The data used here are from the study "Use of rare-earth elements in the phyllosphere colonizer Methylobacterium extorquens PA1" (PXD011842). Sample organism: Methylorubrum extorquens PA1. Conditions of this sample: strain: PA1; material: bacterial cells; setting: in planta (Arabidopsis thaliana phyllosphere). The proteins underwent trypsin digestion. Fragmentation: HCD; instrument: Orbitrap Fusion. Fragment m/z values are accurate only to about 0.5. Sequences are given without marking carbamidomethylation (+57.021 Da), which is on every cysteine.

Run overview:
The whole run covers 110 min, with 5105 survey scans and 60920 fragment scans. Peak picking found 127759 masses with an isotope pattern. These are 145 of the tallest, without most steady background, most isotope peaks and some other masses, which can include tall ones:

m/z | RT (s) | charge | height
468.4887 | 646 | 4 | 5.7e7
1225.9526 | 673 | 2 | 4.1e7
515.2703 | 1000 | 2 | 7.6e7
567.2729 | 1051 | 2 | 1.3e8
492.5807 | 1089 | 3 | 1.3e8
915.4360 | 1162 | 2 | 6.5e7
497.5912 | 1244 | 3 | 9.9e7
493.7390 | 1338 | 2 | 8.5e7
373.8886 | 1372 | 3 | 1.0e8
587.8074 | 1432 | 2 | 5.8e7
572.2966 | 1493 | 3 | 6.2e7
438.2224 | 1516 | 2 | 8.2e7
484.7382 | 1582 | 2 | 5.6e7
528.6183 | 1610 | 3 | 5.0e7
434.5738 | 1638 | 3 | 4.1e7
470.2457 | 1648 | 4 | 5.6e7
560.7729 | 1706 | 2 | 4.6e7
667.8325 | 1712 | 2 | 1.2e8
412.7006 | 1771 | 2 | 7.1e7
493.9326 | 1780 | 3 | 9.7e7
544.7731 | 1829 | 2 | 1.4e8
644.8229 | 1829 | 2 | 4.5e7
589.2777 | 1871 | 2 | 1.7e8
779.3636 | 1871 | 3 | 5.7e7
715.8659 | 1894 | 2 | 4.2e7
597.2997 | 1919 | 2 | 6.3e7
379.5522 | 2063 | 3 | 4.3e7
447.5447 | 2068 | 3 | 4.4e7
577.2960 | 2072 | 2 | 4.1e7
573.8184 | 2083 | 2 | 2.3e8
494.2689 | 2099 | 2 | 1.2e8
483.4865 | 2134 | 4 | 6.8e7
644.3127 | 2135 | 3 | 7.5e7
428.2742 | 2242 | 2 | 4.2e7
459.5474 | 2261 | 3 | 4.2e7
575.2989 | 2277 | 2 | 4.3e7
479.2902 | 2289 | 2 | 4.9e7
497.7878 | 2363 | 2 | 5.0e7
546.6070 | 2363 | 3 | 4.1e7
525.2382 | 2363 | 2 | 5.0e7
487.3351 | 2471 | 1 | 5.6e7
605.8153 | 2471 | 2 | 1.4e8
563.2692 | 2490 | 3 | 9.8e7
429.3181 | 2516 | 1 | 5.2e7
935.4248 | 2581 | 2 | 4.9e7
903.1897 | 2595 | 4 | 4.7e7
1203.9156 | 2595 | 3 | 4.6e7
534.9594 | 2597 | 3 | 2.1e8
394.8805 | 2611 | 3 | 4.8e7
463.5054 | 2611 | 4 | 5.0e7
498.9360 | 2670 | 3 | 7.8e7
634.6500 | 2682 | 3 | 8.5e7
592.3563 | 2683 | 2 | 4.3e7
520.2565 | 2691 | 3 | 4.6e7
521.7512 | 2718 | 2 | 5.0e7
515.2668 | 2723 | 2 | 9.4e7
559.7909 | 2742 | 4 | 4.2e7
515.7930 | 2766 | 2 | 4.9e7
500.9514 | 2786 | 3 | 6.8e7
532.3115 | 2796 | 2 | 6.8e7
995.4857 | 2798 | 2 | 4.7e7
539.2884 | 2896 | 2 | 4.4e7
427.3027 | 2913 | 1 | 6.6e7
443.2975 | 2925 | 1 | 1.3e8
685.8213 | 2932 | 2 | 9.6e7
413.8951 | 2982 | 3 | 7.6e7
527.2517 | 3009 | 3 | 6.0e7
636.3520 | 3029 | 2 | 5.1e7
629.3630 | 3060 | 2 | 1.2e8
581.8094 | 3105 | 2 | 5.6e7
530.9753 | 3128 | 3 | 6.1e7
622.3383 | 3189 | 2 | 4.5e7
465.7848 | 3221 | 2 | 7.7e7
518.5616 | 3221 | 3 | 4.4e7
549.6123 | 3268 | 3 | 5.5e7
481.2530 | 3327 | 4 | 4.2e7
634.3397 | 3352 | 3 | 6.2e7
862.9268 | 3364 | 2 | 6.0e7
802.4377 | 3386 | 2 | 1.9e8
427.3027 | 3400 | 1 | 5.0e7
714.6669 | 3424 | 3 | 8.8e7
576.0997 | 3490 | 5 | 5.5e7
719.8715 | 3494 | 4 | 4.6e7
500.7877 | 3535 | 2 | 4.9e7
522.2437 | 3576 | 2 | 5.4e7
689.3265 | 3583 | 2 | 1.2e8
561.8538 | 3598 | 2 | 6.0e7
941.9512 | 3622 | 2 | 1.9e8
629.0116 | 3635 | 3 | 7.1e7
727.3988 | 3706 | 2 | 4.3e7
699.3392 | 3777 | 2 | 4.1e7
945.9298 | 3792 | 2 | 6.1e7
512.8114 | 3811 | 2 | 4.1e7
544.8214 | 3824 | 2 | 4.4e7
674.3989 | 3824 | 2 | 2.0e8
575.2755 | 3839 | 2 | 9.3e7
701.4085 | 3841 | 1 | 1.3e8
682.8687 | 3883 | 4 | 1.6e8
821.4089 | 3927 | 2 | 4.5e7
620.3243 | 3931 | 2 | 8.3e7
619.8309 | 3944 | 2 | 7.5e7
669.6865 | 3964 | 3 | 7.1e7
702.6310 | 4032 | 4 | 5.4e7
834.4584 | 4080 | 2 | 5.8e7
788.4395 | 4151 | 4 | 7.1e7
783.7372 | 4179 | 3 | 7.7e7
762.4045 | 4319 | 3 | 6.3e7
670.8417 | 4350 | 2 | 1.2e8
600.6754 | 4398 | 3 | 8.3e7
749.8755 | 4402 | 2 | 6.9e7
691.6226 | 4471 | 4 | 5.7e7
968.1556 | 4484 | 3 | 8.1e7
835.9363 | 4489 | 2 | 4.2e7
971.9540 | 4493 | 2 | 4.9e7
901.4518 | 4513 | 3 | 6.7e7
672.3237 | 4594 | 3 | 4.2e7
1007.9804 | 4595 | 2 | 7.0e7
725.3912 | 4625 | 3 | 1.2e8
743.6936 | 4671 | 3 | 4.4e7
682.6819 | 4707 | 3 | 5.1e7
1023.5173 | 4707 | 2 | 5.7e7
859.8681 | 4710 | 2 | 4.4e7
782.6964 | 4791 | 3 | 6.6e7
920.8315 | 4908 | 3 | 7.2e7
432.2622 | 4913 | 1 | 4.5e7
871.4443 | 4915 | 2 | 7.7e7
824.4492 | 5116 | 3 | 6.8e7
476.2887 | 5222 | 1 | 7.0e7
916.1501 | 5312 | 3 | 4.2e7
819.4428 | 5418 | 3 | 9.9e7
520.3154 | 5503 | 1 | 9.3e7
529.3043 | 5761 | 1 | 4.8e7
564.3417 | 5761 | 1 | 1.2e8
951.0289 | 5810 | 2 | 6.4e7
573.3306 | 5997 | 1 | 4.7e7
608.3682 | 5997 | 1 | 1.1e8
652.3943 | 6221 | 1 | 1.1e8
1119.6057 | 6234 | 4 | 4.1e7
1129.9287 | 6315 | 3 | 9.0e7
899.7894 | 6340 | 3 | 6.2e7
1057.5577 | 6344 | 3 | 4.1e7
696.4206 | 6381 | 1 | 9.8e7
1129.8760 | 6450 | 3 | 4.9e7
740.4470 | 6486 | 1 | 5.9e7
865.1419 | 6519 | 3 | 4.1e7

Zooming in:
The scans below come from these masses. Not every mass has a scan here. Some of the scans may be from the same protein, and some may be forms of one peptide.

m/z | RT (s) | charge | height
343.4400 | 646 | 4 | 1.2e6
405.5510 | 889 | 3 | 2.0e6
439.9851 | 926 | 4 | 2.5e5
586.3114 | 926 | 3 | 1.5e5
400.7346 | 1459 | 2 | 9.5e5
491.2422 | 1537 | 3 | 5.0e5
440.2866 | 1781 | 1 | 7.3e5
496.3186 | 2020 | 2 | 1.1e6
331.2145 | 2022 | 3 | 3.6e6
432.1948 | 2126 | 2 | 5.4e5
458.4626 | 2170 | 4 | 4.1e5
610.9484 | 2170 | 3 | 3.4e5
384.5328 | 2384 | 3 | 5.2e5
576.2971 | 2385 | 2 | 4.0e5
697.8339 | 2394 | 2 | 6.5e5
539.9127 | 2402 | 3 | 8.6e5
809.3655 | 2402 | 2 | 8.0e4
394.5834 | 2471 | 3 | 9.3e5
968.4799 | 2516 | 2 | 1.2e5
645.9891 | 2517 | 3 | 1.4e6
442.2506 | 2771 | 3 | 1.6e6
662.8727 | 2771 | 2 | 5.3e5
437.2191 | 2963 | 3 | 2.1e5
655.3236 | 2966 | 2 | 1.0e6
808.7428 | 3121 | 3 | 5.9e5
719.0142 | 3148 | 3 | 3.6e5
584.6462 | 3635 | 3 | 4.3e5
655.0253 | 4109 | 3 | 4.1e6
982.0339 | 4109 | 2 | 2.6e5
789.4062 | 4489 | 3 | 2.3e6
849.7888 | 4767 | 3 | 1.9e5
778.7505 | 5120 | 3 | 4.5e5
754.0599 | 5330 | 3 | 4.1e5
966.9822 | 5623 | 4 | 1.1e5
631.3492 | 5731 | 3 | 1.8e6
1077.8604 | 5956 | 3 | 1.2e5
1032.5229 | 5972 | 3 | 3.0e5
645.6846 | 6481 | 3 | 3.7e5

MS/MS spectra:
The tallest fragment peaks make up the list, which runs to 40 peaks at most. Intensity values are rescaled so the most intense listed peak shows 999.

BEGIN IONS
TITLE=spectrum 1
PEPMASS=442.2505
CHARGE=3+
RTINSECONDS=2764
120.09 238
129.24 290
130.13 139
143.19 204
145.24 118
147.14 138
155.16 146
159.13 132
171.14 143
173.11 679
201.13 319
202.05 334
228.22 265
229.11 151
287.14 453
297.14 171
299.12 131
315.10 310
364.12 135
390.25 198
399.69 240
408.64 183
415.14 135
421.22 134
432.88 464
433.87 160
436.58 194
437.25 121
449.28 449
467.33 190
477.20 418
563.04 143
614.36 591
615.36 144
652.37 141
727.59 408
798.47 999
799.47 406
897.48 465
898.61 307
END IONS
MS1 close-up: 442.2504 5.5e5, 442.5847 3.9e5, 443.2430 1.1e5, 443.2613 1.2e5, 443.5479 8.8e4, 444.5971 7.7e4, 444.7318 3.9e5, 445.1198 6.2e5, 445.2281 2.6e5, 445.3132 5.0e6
Likeliest peptide: LSGGIVAIHSGWK (near certain, 99%)
Ions assigned: 147.14 -> y1 | 159.13 -> imm W | 173.11 -> a2 | 201.13 -> b2 | 297.14 -> b4-H2O | 315.10 -> b4 | 364.12 -> y6++ | 390.25 -> y3 | 399.69 -> y7++ | 436.58 -> p-H2O+++ | 449.28 -> y8++ | 477.20 -> y4 | 563.04 -> y11++ | 614.36 -> y5 | 615.36 -> y5 isotope | 798.47 -> y7 | 799.47 -> y7 isotope | 897.48 -> y8 | 898.61 -> y8 isotope

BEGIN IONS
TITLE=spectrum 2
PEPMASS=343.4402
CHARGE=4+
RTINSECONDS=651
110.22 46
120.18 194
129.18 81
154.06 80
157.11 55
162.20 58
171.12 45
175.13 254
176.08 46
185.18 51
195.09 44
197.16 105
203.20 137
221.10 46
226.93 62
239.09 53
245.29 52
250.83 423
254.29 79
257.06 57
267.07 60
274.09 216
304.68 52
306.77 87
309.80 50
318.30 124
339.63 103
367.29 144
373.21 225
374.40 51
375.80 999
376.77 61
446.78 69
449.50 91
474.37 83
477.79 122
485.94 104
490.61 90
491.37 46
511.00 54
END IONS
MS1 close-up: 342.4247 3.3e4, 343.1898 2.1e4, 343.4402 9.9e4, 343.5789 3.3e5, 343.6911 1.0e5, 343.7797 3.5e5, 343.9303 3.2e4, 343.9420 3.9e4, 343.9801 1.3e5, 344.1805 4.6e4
Likeliest peptide: RGHRQDFTVVR (near certain, 99%)
Ions assigned: 120.18 -> imm F | 129.18 -> a1 | 157.11 -> y1-H2O | 175.13 -> y1 | 197.16 -> b2-NH3 | 250.83 -> b6+++ | 274.09 -> y2 | 318.30 -> b5++ | 373.21 -> y3 | 374.40 -> y3 isotope | 375.80 -> b6++ | 449.50 -> b7++ | 474.37 -> y4 | 511.00 -> y8++

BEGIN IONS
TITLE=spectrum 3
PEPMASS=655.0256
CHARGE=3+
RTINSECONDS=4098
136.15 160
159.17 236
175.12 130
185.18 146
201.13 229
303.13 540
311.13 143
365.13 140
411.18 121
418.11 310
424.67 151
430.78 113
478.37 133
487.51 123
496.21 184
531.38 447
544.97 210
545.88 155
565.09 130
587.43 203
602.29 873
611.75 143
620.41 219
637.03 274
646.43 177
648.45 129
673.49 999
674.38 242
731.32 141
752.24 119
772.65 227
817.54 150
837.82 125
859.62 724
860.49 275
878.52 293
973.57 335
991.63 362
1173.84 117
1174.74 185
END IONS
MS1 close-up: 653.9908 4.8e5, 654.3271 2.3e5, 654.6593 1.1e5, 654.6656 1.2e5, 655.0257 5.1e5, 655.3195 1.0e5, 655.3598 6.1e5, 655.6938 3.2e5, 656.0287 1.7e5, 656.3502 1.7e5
Likeliest peptide: LNHPETVSLISVAALDGAR (near certain, 99%)
Ions assigned: 175.12 -> y1 | 303.13 -> y3 | 365.13 -> b3 | 418.11 -> y4 | 496.21 -> b9++ | 531.38 -> y5 | 602.29 -> y6 | 673.49 -> y7 | 772.65 -> y8 | 859.62 -> y9 or b17++ | 878.52 -> b8 | 973.57 -> b9-H2O | 991.63 -> b9

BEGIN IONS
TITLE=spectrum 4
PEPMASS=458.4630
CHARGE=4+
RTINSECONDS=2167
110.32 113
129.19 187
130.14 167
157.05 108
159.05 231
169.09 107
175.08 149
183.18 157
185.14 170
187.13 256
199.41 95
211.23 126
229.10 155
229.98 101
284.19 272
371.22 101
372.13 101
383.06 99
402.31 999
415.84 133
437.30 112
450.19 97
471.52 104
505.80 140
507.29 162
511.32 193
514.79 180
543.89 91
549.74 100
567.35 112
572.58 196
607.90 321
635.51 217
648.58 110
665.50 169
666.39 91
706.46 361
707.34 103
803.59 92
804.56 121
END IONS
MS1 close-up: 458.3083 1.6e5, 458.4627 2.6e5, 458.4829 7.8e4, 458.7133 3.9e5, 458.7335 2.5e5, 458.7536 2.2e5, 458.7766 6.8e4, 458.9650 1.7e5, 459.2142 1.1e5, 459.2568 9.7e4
Likeliest peptide: WTTIDADSHYEEVHK (near certain, 99%)
Ions assigned: 129.19 -> y1-H2O | 159.05 -> imm W | 284.19 -> y2 | 371.22 -> b3-H2O | 383.06 -> y3 | 402.31 -> b7++ | 471.52 -> y7++ | 572.58 -> y9++ | 607.90 -> y10++ | 665.50 -> y11++ | 804.56 -> y6

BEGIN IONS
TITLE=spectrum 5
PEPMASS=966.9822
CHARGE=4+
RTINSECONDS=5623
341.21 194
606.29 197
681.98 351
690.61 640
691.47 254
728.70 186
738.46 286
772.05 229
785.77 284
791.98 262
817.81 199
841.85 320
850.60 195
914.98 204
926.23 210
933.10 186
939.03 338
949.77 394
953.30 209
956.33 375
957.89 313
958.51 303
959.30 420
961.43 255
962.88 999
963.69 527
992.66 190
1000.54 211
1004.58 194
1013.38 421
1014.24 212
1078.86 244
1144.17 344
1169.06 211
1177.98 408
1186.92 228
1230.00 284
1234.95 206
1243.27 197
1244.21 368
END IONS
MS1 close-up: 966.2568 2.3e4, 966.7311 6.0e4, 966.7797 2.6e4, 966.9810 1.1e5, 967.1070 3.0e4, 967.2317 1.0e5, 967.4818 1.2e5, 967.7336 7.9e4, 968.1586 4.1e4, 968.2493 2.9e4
Likeliest peptide: QGVRYPVLEGLDVRDPETMESLPADGTSLGEVMFR with an M+1 precursor (very likely, 90%)
Ions assigned: 341.21 -> y5++ | 606.29 -> y11++ | 690.61 -> y13++ | 738.46 -> y6 | 791.98 -> b14++ | 1013.38 -> b18++ | 1078.86 -> b19++ | 1186.92 -> b21++ | 1243.27 -> b22++

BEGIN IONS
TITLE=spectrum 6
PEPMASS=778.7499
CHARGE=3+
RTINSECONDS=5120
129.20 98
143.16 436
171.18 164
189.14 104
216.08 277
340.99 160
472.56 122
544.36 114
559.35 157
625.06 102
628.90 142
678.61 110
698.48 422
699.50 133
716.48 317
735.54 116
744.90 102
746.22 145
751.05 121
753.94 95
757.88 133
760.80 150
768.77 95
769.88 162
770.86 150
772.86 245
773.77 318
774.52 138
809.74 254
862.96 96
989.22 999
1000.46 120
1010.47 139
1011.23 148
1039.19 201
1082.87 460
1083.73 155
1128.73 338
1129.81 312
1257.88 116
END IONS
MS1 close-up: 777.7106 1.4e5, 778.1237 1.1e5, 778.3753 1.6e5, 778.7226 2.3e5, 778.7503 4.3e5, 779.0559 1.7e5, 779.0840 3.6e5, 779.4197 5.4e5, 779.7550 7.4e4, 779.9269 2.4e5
Likeliest peptide: GLSTGADDYVVKPFSVPELLAR (very likely, 90%)
Ions assigned: 143.16 -> a2 | 171.18 -> b2 | 472.56 -> y4 | 628.90 -> y11++ | 678.61 -> y12++ | 698.48 -> y6 | 699.50 -> y6 isotope | 772.86 -> p-H2O+++ | 809.74 -> y14++ | 1039.19 -> y19++ | 1082.87 -> y20++ | 1128.73 -> y10

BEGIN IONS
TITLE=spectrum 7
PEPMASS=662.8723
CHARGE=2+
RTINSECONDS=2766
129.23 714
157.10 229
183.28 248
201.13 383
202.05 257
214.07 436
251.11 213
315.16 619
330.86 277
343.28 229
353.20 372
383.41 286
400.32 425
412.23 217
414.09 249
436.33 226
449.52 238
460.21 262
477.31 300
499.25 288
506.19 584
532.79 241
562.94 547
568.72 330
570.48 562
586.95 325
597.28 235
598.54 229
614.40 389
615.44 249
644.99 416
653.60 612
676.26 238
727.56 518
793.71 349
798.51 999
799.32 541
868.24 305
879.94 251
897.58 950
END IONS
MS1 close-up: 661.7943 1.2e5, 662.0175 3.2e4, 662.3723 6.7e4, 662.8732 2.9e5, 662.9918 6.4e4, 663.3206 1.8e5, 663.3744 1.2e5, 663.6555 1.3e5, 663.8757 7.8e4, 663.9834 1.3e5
The same neutral mass as scan 1, in a different charge state and at about the same time. Recurring here: that scan's b2, b4, y4, y5, y7, y8, y8++ and y11++.
Likeliest peptide: LSGGIVAIHSGWK (near certain, 99%)
Ions assigned: 129.23 -> y1-H2O | 183.28 -> b2-H2O | 201.13 -> b2 | 315.16 -> b4 | 449.52 -> y8++ | 460.21 -> y4-NH3 | 477.31 -> y4 | 506.19 -> y9++ | 562.94 -> y11++ | 597.28 -> y5-NH3 or y12-H2O++ | 598.54 -> b7 | 614.40 -> y5 | 653.60 -> p-H2O++ | 727.56 -> y6 | 798.51 -> y7 | 799.32 -> y7 isotope | 897.58 -> y8

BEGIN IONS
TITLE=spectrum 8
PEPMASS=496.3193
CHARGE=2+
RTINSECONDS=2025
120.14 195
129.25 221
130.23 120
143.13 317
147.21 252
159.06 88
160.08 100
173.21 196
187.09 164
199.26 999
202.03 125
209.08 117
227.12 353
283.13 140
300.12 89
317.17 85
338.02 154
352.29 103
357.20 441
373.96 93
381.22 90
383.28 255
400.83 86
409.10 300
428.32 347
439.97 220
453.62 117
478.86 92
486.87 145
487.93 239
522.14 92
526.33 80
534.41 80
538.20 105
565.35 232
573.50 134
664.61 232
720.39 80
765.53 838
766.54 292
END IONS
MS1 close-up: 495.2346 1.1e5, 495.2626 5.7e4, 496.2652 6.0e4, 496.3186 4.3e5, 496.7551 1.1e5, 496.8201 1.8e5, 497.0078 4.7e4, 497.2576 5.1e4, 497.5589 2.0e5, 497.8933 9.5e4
Likeliest peptide: LITVHAPIK (near certain, 99%)
Ions assigned: 147.21 -> y1 | 199.26 -> a2 | 209.08 -> b2-H2O | 227.12 -> b2 | 300.12 -> a3 | 357.20 -> y3 | 383.28 -> y7++ | 428.32 -> y4 | 439.97 -> y8++ | 565.35 -> y5 | 664.61 -> y6 | 765.53 -> y7 | 766.54 -> y7 isotope

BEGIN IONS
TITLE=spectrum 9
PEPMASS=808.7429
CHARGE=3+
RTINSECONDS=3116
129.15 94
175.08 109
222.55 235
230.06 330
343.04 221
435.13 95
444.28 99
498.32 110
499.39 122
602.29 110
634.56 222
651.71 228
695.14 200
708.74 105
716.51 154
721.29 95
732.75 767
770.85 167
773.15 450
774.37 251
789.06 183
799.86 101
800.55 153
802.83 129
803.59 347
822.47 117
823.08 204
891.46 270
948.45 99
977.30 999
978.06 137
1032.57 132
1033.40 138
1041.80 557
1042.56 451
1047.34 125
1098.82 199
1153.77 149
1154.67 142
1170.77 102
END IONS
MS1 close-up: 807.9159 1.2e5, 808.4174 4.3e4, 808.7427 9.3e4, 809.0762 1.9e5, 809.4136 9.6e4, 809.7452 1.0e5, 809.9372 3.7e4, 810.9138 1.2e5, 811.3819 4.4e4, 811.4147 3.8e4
Likeliest peptide: NDIEGDHVIVLTTGQASDDRLR (near certain, 99%)
Ions assigned: 175.08 -> y1 | 230.06 -> b2 | 343.04 -> b3 | 444.28 -> y3 | 651.71 -> y18+++ | 716.51 -> y13++ | 732.75 -> b14++ or y20+++ | 770.85 -> y21+++ | 773.15 -> y14++ | 802.83 -> p-H2O+++ | 822.47 -> y15++ | 891.46 -> y16++ | 948.45 -> y17++ | 977.30 -> y18++ | 1032.57 -> y19-H2O++ | 1041.80 -> y19++

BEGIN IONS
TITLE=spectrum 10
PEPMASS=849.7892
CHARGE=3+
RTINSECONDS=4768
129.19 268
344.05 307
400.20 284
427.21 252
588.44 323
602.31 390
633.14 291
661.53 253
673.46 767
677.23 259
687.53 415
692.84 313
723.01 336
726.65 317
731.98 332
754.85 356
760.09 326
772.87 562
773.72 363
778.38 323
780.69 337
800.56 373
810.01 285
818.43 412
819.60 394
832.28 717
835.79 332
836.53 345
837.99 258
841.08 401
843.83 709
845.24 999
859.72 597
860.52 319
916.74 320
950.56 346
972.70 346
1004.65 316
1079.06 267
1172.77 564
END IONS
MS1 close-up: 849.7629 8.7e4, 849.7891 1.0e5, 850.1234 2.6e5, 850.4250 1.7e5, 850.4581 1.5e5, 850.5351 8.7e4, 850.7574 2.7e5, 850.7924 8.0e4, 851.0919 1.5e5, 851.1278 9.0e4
Likeliest peptide: [Carbamyl]-DQGLKLNHPETVSLISVAALDGAR (long shot, 25%)
Ions assigned: 344.05 -> b3 | 400.20 -> y4-H2O | 588.44 -> b10++ | 602.31 -> y6 | 673.46 -> y7 | 731.98 -> b13++ | 754.85 -> y22+++ | 845.24 -> b15++ | 859.72 -> y9 | 860.52 -> y9 isotope | 972.70 -> y10 | 1172.77 -> y12

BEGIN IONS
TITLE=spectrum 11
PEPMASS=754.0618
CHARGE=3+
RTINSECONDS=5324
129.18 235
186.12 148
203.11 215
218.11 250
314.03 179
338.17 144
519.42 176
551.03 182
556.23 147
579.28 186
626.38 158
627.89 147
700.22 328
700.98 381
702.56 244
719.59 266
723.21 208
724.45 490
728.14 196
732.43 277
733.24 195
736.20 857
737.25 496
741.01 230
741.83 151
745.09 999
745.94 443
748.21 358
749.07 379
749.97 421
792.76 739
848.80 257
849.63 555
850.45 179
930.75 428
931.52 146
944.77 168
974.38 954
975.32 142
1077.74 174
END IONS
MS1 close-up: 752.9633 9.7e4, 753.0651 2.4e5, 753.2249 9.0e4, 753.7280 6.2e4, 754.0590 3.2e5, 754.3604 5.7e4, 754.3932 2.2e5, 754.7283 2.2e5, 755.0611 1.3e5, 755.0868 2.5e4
Likeliest peptide: AGGQSYIIAGEHEVDFALALAK (very likely, 90%)
Ions assigned: 129.18 -> b2 or y1-H2O | 186.12 -> b3 | 218.11 -> y2 | 314.03 -> b4 | 700.22 -> y13++ | 736.20 -> y14++ | 748.21 -> p-H2O+++ | 792.76 -> y15++ | 848.80 -> y16++ or y8 | 930.75 -> y17++ | 974.38 -> y18++

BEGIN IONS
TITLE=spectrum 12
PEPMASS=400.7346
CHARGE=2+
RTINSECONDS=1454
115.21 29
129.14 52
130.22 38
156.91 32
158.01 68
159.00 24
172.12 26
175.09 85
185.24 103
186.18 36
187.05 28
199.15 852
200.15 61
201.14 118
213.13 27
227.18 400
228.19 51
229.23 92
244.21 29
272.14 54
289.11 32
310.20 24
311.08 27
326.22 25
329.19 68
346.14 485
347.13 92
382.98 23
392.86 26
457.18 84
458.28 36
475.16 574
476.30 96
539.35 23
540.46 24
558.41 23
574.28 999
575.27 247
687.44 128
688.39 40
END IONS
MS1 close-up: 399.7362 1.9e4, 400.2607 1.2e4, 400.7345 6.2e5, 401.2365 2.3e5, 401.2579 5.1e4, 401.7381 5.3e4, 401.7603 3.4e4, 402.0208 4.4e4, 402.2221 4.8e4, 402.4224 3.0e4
Likeliest peptide: LLVEGGGR (near certain, 99%)
Ions assigned: 158.01 -> y1-NH3 | 175.09 -> y1 | 199.15 -> a2 | 227.18 -> b2 | 229.23 -> y5-H2O++ | 272.14 -> y3-NH3 | 289.11 -> y3 | 326.22 -> b3 | 329.19 -> y4-NH3 | 346.14 -> y4 | 457.18 -> y5-H2O | 458.28 -> y5-H2O isotope | 475.16 -> y5 | 476.30 -> y5 isotope | 574.28 -> y6 | 575.27 -> y6 isotope | 687.44 -> y7 | 688.39 -> y7 isotope

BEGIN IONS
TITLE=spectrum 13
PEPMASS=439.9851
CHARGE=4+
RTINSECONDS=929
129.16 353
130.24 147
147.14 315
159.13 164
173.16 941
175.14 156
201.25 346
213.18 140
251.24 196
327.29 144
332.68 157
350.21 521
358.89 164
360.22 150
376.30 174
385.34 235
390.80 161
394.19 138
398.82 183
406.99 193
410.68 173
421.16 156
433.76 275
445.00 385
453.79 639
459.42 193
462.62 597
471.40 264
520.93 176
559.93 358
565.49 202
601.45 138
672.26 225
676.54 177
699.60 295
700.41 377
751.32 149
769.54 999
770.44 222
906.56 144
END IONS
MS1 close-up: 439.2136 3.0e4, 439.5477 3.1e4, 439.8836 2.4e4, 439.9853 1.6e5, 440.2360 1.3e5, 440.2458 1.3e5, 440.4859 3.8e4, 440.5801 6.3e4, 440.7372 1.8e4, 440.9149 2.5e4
Likeliest peptide: GSKADNGSVQNPDKIVK (near certain, 99%)
Ions assigned: 129.16 -> y1-H2O | 147.14 -> y1 | 327.29 -> b4-NH3 | 350.21 -> b8-H2O++ or y6++ | 433.76 -> y12+++ | 459.42 -> b5 | 471.40 -> y8++ | 520.93 -> y9++ or b11-H2O++ | 699.60 -> y6

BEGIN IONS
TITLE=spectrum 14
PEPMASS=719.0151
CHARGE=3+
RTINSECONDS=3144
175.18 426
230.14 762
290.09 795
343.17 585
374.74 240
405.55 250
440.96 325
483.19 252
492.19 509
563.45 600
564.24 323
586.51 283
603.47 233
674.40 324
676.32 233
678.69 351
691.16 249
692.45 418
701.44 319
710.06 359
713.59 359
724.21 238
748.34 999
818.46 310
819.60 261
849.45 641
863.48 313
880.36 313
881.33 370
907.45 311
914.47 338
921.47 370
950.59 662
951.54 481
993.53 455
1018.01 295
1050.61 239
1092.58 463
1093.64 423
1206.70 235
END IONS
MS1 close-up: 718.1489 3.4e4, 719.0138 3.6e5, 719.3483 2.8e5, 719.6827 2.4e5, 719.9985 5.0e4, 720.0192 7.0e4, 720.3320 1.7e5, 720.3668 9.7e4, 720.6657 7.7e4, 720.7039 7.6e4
Against scan 9, the neutral mass is about 269.18 Da lighter. The peaks in common include that scan's b2, b3 and y1.
Likeliest peptide: NDIEGDHVIVLTTGQASDDR (near certain, 99%)
Ions assigned: 175.18 -> y1 | 230.14 -> b2 | 290.09 -> y2 | 343.17 -> b3 | 374.74 -> y7++ | 440.96 -> b8++ | 492.19 -> y4 | 563.45 -> y5 | 603.47 -> b11++ | 691.16 -> y6 | 724.21 -> b14-H2O++ | 748.34 -> y7 | 849.45 -> y8 | 880.36 -> b8 | 950.59 -> y9 | 951.54 -> y9 isotope | 993.53 -> b9 | 1092.58 -> b10

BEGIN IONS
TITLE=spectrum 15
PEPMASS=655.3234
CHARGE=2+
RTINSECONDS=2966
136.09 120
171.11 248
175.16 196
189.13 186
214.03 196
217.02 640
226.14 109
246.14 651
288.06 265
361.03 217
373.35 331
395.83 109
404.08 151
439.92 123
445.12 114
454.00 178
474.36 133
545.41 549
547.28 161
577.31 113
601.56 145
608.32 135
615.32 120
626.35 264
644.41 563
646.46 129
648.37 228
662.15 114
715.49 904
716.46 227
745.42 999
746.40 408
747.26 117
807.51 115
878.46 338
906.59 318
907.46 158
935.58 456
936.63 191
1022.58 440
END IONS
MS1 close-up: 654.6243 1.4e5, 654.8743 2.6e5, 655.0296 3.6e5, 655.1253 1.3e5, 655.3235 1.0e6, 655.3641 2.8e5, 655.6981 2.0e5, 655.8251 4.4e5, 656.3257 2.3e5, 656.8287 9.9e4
Likeliest peptide: TDASGYAVALDAR (near certain, 99%)
Ions assigned: 136.09 -> imm Y | 175.16 -> y1 | 189.13 -> a2 | 217.02 -> b2 | 246.14 -> y2 | 288.06 -> b3 | 361.03 -> y3 | 404.08 -> a5 | 439.92 -> y8++ | 474.36 -> y4 | 545.41 -> y5 | 547.28 -> y11++ | 577.31 -> b6-H2O | 626.35 -> y6-H2O | 644.41 -> y6 | 646.46 -> p-H2O++ | 648.37 -> b7-H2O | 715.49 -> y7 | 716.46 -> y7 isotope | 878.46 -> y8 | 935.58 -> y9 | 936.63 -> y9 isotope | 1022.58 -> y10

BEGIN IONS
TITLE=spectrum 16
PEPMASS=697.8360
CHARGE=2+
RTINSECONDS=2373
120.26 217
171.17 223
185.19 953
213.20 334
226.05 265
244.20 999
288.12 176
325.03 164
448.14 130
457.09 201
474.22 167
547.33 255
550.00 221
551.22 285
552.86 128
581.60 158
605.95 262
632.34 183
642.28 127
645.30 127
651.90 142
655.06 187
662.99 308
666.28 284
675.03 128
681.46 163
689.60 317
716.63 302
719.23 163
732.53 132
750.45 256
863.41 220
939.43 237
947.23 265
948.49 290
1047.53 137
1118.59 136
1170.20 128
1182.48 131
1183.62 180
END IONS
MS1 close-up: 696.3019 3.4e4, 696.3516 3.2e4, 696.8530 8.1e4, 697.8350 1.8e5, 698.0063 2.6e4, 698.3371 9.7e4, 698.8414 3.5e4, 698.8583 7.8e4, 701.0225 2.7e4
Likeliest peptide: VIDGFM[Oxidation]AQTGDPK (very likely, 90%)
Ions assigned: 120.26 -> imm F | 185.19 -> a2 | 213.20 -> b2 | 244.20 -> y2 | 645.30 -> y6 | 716.63 -> y7 | 750.45 -> b7 | 863.41 -> y8 | 1182.48 -> y11

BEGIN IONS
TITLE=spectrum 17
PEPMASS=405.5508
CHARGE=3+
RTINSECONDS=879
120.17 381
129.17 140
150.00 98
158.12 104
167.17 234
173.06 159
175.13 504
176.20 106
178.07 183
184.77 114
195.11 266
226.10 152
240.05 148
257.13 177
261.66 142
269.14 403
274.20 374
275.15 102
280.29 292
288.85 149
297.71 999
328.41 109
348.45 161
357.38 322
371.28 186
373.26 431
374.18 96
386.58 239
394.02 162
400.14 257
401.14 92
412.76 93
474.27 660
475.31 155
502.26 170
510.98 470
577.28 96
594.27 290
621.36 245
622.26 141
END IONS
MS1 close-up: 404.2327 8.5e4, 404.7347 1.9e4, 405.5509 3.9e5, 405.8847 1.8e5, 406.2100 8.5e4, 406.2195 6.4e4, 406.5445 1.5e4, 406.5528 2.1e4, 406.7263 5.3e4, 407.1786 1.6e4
Against scan 2, this peptide measures about 156.10 Da lighter. The peaks in common include scan 2's y1, y2, y3, y4 and y8++. Moved by the same mass, divided by the ion's charge: scan 2's b6++ to 297.71 (b5++ here), b7++ to 371.28 (b6++ here).
Likeliest peptide: GHRQDFTVVR (near certain, 99%)
Ions assigned: 120.17 -> imm F | 158.12 -> y1-NH3 | 167.17 -> a2 or b3-H2O++ | 175.13 -> y1 | 195.11 -> b2 | 257.13 -> y2-NH3 | 274.20 -> y2 | 297.71 -> b5++ | 371.28 -> b6++ | 373.26 -> y3 | 374.18 -> y3 isotope | 412.76 -> b7-H2O++ | 474.27 -> y4 | 475.31 -> y4 isotope | 510.98 -> y8++ | 594.27 -> b5 | 621.36 -> y5

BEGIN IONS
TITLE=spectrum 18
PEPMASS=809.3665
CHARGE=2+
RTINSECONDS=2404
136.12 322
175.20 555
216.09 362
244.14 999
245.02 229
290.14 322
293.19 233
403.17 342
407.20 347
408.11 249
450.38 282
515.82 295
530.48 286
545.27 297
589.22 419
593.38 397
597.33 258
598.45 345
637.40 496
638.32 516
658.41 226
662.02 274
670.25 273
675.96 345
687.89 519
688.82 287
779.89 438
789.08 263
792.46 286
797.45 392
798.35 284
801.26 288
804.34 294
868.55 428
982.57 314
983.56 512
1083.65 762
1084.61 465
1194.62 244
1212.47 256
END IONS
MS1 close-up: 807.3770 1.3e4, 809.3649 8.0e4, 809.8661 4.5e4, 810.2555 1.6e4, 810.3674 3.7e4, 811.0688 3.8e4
Likeliest peptide: GWYQTNACPHLDR (near certain, 99%)
Ions assigned: 136.12 -> imm Y | 175.20 -> y1 | 216.09 -> a2 | 244.14 -> b2 | 290.14 -> y2 | 403.17 -> y3 | 407.20 -> b3 | 597.33 -> y10-H2O++ | 637.40 -> y5 | 687.89 -> y11++ | 797.45 -> y6 | 801.26 -> p-NH3++ | 804.34 -> b7-NH3 | 868.55 -> y7 | 982.57 -> y8 | 1083.65 -> y9 | 1084.61 -> y9 isotope | 1194.62 -> y10-NH3

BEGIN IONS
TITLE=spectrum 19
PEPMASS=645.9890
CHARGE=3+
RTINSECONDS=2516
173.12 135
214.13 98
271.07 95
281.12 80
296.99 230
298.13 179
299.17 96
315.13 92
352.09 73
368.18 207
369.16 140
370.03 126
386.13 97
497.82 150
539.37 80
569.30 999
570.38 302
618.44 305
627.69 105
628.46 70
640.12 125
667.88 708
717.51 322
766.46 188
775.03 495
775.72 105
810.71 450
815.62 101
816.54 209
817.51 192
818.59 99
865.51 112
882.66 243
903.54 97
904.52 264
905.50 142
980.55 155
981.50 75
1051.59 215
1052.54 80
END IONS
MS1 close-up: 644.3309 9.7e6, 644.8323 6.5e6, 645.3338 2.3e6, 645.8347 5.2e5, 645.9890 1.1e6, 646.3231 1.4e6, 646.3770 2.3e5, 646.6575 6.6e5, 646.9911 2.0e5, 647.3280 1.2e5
Likeliest peptide: GDGSADVVQIRPGDPAPER (near certain, 99%)
Ions assigned: 173.12 -> b2 | 497.82 -> y9++ | 569.30 -> y5 | 570.38 -> y5 isotope | 618.44 -> y11++ | 640.12 -> p-H2O+++ | 667.88 -> y12++ | 717.51 -> y13++ | 775.03 -> y14++ | 810.71 -> y15++ | 882.66 -> y17++

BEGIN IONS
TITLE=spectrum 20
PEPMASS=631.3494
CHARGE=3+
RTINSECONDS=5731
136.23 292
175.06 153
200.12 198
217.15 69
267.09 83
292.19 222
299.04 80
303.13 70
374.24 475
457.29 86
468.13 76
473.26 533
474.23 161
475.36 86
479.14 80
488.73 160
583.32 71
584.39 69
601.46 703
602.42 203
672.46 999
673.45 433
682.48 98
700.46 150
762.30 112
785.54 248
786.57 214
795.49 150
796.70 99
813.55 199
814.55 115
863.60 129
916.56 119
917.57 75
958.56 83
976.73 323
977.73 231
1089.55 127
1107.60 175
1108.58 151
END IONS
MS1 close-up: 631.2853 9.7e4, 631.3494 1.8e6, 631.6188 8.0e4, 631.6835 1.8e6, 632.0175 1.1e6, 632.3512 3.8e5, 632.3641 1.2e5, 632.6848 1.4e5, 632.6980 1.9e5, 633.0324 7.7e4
Likeliest peptide: ETDKLLIYMLAQVAQR (near certain, 99%)
Ions assigned: 136.23 -> imm Y | 175.06 -> y1 | 303.13 -> y2 | 374.24 -> y3 | 457.29 -> b4-NH3 | 473.26 -> y4 | 488.73 -> b8++ | 583.32 -> y5-H2O | 601.46 -> y5 | 602.42 -> y5 isotope | 672.46 -> y6 | 673.45 -> y6 isotope | 682.48 -> b6-H2O | 700.46 -> b6 | 785.54 -> y7 | 795.49 -> b14++ or b7-H2O | 813.55 -> b7 | 814.55 -> b7 isotope | 916.56 -> y8 | 917.57 -> y8 isotope | 958.56 -> b8-H2O | 976.73 -> b8 | 977.73 -> b8 isotope | 1107.60 -> b9 | 1108.58 -> b9 isotope

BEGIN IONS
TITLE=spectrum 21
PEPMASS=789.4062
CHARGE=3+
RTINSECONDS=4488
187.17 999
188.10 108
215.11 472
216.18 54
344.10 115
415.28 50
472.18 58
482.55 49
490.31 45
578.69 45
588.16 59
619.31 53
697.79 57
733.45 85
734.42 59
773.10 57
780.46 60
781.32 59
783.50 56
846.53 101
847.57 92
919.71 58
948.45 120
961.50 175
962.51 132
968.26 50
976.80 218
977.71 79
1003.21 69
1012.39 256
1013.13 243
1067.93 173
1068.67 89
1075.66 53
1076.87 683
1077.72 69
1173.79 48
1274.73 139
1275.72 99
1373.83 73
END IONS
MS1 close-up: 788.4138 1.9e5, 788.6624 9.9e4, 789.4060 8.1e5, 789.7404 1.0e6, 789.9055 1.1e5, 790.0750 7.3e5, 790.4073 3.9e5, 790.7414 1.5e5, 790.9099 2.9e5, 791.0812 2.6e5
Likeliest peptide: TLEAGGPETHVTVLDINEAMLR (near certain, 99%)
Ions assigned: 187.17 -> a2 | 215.11 -> b2 | 344.10 -> b3 | 415.28 -> b4 | 490.31 -> y4 | 619.31 -> y5 | 733.45 -> y6 | 783.50 -> p-H2O+++ | 846.53 -> y7 | 919.71 -> y16++ | 948.45 -> y17++ | 961.50 -> y8 | 962.51 -> y8 isotope | 976.80 -> y18++ | 1003.21 -> y19-H2O++ | 1012.39 -> y19++ | 1067.93 -> y20-H2O++ or y20-NH3++ | 1076.87 -> y20++ | 1173.79 -> y10 | 1274.73 -> y11 | 1275.72 -> y11 isotope | 1373.83 -> y12

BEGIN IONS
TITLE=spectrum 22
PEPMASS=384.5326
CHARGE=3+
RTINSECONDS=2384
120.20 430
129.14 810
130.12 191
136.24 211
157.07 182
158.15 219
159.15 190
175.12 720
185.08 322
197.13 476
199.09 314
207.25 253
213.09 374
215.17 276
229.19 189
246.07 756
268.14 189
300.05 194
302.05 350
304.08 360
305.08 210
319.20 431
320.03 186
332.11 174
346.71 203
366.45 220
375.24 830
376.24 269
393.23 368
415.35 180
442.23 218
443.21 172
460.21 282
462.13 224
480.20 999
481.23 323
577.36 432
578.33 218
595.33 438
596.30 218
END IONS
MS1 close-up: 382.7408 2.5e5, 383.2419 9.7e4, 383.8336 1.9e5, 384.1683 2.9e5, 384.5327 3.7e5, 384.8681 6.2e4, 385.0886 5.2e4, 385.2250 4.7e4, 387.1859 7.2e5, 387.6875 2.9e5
Likeliest peptide: KFPSPDSFAR (near certain, 99%)
Ions assigned: 120.20 -> imm F | 157.07 -> y1-H2O | 175.12 -> y1 | 197.13 -> y3++ | 246.07 -> y2 | 346.71 -> y6++ | 375.24 -> y3-H2O | 376.24 -> y3-H2O isotope | 393.23 -> y3 | 442.23 -> b4-H2O | 460.21 -> b4 | 480.20 -> y4 | 481.23 -> y4 isotope | 595.33 -> y5 | 596.30 -> y5 isotope

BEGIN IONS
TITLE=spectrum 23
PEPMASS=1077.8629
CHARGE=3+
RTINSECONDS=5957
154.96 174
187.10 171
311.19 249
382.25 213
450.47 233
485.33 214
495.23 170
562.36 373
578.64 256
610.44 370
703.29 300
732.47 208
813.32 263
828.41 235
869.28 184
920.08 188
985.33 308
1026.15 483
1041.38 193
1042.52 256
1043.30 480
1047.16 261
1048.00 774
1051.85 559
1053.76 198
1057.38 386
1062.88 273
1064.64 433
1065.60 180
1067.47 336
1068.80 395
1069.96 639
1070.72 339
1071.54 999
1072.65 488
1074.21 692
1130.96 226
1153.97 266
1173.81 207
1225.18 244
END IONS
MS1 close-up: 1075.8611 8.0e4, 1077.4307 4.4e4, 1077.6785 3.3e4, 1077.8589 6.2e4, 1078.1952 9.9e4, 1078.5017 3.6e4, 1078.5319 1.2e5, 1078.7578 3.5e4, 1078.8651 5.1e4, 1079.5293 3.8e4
Likeliest peptide: LLGAVGVSGDTSDNDEICALAGIEAAGLKGETGA (toss-up, 60%)
Ions assigned: 562.36 -> y6 | 610.44 -> b7 | 732.47 -> y8 | 869.28 -> b10 | 1057.38 -> b12 | 1173.81 -> y13 or y24-NH3++

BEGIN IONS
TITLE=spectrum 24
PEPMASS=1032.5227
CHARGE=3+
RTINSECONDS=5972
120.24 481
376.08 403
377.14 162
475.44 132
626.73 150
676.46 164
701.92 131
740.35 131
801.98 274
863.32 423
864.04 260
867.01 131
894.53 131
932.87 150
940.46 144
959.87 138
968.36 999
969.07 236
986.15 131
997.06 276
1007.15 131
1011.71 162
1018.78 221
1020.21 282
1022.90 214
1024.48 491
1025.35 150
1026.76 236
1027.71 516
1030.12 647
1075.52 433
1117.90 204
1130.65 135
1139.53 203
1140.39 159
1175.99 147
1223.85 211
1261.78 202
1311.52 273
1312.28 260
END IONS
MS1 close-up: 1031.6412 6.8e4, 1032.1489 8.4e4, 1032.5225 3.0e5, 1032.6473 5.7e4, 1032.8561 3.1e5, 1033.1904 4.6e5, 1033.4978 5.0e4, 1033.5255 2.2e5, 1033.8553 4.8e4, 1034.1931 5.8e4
Likeliest peptide: IDFVTGNAETLPLPSNHFDSYTIAFGIR (very likely, 90%)
Ions assigned: 120.24 -> imm F | 376.08 -> b3 | 475.44 -> b4 | 676.46 -> y6 | 863.32 -> y15++ | 940.46 -> y8 | 968.36 -> y17++ | 1024.48 -> y18++ | 1027.71 -> y9 | 1075.52 -> y19++ | 1130.65 -> y20-H2O++ | 1139.53 -> y20++ | 1311.52 -> y24++

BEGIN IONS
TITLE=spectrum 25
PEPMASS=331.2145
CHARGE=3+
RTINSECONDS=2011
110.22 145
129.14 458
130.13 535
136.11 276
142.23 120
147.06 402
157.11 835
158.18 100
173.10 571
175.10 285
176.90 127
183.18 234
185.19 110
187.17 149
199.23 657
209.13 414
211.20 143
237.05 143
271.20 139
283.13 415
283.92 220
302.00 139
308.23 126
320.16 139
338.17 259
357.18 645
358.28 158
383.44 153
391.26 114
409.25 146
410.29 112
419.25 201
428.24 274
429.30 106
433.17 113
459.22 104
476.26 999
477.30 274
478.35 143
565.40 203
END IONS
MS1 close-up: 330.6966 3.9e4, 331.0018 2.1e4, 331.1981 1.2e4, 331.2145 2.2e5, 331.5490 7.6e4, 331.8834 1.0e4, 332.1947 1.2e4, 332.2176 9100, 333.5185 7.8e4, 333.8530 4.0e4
Same neutral mass as scan 8, at another charge and at about the same time. Shared peaks include that scan's y1, y3, y4, y5 and y7++.
Likeliest peptide: LITVHAPIK (near certain, 99%)
Ions assigned: 110.22 -> imm H | 129.14 -> y1-H2O | 147.06 -> y1 | 199.23 -> a2 | 209.13 -> b2-H2O | 283.13 -> y5++ or b5++ | 357.18 -> y3 | 358.28 -> y3 isotope | 383.44 -> y7++ | 428.24 -> y4 | 429.30 -> y4 isotope | 565.40 -> y5

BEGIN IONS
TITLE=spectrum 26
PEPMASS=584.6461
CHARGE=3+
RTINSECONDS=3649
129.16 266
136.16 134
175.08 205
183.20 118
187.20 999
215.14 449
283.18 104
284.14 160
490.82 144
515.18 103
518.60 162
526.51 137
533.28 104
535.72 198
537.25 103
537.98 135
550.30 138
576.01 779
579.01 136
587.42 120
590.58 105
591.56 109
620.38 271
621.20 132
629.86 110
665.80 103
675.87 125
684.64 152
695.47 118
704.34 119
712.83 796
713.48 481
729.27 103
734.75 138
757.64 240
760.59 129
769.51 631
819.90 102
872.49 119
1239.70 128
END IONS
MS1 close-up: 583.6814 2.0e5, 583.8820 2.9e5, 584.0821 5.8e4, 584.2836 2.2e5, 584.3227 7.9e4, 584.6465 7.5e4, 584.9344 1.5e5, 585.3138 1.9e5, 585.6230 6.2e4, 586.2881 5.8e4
Likeliest peptide: TLIGQGFYDGLKFHR (near certain, 99%)
Ions assigned: 136.16 -> imm Y | 175.08 -> y1 | 187.20 -> a2 | 215.14 -> b2 | 518.60 -> y8++ | 579.01 -> p-H2O+++ | 587.42 -> y4 | 620.38 -> y10++ | 684.64 -> y11++ | 712.83 -> y12++ | 757.64 -> y6 | 760.59 -> y13-H2O++ | 769.51 -> y13++ | 872.49 -> y7 | 1239.70 -> y10

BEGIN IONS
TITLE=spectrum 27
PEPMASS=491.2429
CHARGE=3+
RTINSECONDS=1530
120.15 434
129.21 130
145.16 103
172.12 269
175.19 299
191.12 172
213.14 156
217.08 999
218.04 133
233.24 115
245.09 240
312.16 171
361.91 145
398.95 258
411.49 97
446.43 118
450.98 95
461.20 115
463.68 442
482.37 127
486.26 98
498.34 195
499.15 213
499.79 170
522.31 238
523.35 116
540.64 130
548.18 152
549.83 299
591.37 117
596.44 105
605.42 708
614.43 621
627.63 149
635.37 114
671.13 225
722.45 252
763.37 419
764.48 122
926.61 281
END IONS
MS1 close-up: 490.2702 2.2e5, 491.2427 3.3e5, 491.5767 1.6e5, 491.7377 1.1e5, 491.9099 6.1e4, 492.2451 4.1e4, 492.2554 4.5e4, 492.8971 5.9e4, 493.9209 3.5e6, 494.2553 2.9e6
Likeliest peptide: MIETAGFSHVSHR (near certain, 99%)
Ions assigned: 120.15 -> imm F | 175.19 -> y1 | 217.08 -> a2 | 245.09 -> b2 | 312.16 -> y2 | 361.91 -> y6++ | 463.68 -> y8++ | 498.34 -> y4 | 549.83 -> y10++ | 605.42 -> y11-H2O++ | 614.43 -> y11++ | 635.37 -> y5 | 671.13 -> y12++ | 722.45 -> y6 | 926.61 -> y8

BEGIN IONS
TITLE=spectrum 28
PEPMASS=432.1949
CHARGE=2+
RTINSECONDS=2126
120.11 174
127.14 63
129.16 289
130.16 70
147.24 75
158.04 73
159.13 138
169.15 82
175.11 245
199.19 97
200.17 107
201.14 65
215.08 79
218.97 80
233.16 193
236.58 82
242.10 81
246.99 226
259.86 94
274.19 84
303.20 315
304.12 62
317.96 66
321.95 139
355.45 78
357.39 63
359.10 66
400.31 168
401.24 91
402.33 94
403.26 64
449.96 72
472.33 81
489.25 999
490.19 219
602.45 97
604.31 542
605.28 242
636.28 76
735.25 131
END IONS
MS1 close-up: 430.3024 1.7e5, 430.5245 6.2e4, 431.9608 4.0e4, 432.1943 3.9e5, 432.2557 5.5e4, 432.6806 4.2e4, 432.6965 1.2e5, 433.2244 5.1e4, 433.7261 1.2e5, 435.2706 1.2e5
Likeliest peptide: GAMDWGAR (near certain, 99%)
Ions assigned: 129.16 -> b2 | 158.04 -> y1-NH3 | 159.13 -> imm W | 175.11 -> y1 | 242.10 -> b3-H2O | 303.20 -> y3 | 489.25 -> y4 | 490.19 -> y4 isotope | 604.31 -> y5 | 605.28 -> y5 isotope | 735.25 -> y6

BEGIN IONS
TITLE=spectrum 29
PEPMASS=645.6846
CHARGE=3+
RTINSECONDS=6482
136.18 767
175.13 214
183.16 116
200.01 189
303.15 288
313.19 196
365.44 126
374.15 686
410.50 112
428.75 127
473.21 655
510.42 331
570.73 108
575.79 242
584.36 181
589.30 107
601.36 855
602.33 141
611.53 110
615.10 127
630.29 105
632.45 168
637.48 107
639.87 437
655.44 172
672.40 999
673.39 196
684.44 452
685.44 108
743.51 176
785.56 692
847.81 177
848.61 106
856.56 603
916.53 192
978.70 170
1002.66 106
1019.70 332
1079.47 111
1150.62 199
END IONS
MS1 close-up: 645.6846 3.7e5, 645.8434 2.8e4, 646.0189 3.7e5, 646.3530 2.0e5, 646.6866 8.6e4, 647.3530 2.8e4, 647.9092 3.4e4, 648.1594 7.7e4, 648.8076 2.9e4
Likeliest peptide: no reliable match

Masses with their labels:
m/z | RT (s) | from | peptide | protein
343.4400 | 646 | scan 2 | RGHRQDFTVVR | rplU
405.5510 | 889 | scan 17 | GHRQDFTVVR | rplU
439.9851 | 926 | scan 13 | GSKADNGSVQNPDKIVK | Peptidyl-prolyl cis-trans isomerase (A0A1P8QN12)
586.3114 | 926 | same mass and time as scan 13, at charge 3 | GSKADNGSVQNPDKIVK | Peptidyl-prolyl cis-trans isomerase (A0A1P8QN12)
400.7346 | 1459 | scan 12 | LLVEGGGR | Putative deaminase reductase domain-containing protein (A0A2N9AKS5)
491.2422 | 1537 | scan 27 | MIETAGFSHVSHR | ubiE
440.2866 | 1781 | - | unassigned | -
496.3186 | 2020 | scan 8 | LITVHAPIK | Urease subunit gamma (A0AAX3WIN9)
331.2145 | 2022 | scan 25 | LITVHAPIK | Urease subunit gamma (A0AAX3WIN9)
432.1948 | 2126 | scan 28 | GAMDWGAR | Putative deaminase reductase domain-containing protein (A0A2N9AKS5)
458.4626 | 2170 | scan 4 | WTTIDADSHYEEVHK | Putative deaminase reductase domain-containing protein (A0A2N9AKS5)
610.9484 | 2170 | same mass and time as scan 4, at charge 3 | WTTIDADSHYEEVHK | Putative deaminase reductase domain-containing protein (A0A2N9AKS5)
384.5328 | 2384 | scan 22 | KFPSPDSFAR | ubiE
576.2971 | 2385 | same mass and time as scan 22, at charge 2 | KFPSPDSFAR | ubiE
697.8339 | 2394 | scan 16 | VIDGFM[Oxidation]AQTGDPK | Peptidyl-prolyl cis-trans isomerase (A0A1P8QN12)
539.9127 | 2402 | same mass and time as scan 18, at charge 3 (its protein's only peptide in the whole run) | GWYQTNACPHLDR | Uncharacterized protein (A0A1S1P1P1) (rests on one peptide)
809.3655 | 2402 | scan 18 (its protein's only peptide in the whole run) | GWYQTNACPHLDR | Uncharacterized protein (A0A1S1P1P1) (rests on one peptide)
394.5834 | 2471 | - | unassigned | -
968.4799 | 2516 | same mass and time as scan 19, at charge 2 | GDGSADVVQIRPGDPAPER | Ribonuclease D (A0AAX3W990)
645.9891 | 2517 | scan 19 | GDGSADVVQIRPGDPAPER | Ribonuclease D (A0AAX3W990)
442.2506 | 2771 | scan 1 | LSGGIVAIHSGWK | ubiE
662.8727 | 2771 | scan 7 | LSGGIVAIHSGWK | ubiE
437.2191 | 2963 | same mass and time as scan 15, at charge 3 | TDASGYAVALDAR | Putative deaminase reductase domain-containing protein (A0A2N9AKS5)
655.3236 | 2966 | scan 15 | TDASGYAVALDAR | Putative deaminase reductase domain-containing protein (A0A2N9AKS5)
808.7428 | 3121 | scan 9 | NDIEGDHVIVLTTGQASDDRLR | Putative deaminase reductase domain-containing protein (A0A2N9AKS5)
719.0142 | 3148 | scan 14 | NDIEGDHVIVLTTGQASDDR | Putative deaminase reductase domain-containing protein (A0A2N9AKS5)
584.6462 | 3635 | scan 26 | TLIGQGFYDGLKFHR | Peptidyl-prolyl cis-trans isomerase (A0A1P8QN12)
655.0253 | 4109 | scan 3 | LNHPETVSLISVAALDGAR | Urease subunit gamma (A0AAX3WIN9)
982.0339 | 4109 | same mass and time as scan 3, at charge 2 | LNHPETVSLISVAALDGAR | Urease subunit gamma (A0AAX3WIN9)
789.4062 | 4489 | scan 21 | TLEAGGPETHVTVLDINEAMLR | ubiE
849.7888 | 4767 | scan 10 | [Carbamyl]-DQGLKLNHPETVSLISVAALDGAR (only a guess) | Urease subunit gamma (A0AAX3WIN9), if the peptide is right
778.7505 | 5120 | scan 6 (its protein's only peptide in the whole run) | GLSTGADDYVVKPFSVPELLAR | Phosphate regulon transcriptional regulatory protein PhoB (A0A1S1P3K3) (rests on one peptide)
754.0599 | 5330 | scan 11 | AGGQSYIIAGEHEVDFALALAK | Putative deaminase reductase domain-containing protein (A0A2N9AKS5)
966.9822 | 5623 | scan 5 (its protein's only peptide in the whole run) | QGVRYPVLEGLDVRDPETMESLPADGTSLGEVMFR with an M+1 precursor | 3-methylmercaptopropionyl-CoA ligase (A0AAX3WCN0) (rests on one peptide)
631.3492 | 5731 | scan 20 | ETDKLLIYMLAQVAQR | Urease subunit gamma (A0AAX3WIN9)
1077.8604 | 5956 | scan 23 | LLGAVGVSGDTSDNDEICALAGIEAAGLKGETGA (uncertain) | GlcG protein (A0A2N9AKA7), if the peptide is right
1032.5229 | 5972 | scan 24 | IDFVTGNAETLPLPSNHFDSYTIAFGIR | ubiE
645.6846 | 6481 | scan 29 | unassigned | -

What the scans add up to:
- Scans 1, 7, 21, 22, 24 and 27: 5 peptides of Ubiquinone/menaquinone biosynthesis C-methyltransferase UbiE (ubiE, B7L2M9, Methylorubrum extorquens). These scans cover residues 89-110, 124-151, 221-243 and 245-257 of its 259 residues.
- Scans 2 and 17: 2 peptides of Large ribosomal subunit protein bL21 (rplU, A9VYM8, Methylorubrum extorquens). These scans cover residues 87-97 of its 130 residues.
- Scans 3, 8, 20 and 25: 3 peptides of Urease subunit gamma (KEC54_07345, A0AAX3WIN9, Methylorubrum extorquens). These scans cover residues 7-22, 30-48 and 92-100 of its 100 residues. Scan 10 may belong here too.
- Scans 4, 9, 11, 12, 14, 15 and 28: 7 peptides of Putative deaminase reductase domain-containing protein (TK0001_1168, A0A2N9AKS5, Methylorubrum extorquens). These scans cover residues 27-41, 83-125, 129-150 and 160-167 of its 238 residues.
- Scans 13, 16 and 26: 3 peptides of Peptidyl-prolyl cis-trans isomerase (KEC54_26210, A0A1P8QN12, Methylorubrum extorquens). These scans cover residues 55-82 and 156-172 of its 180 residues.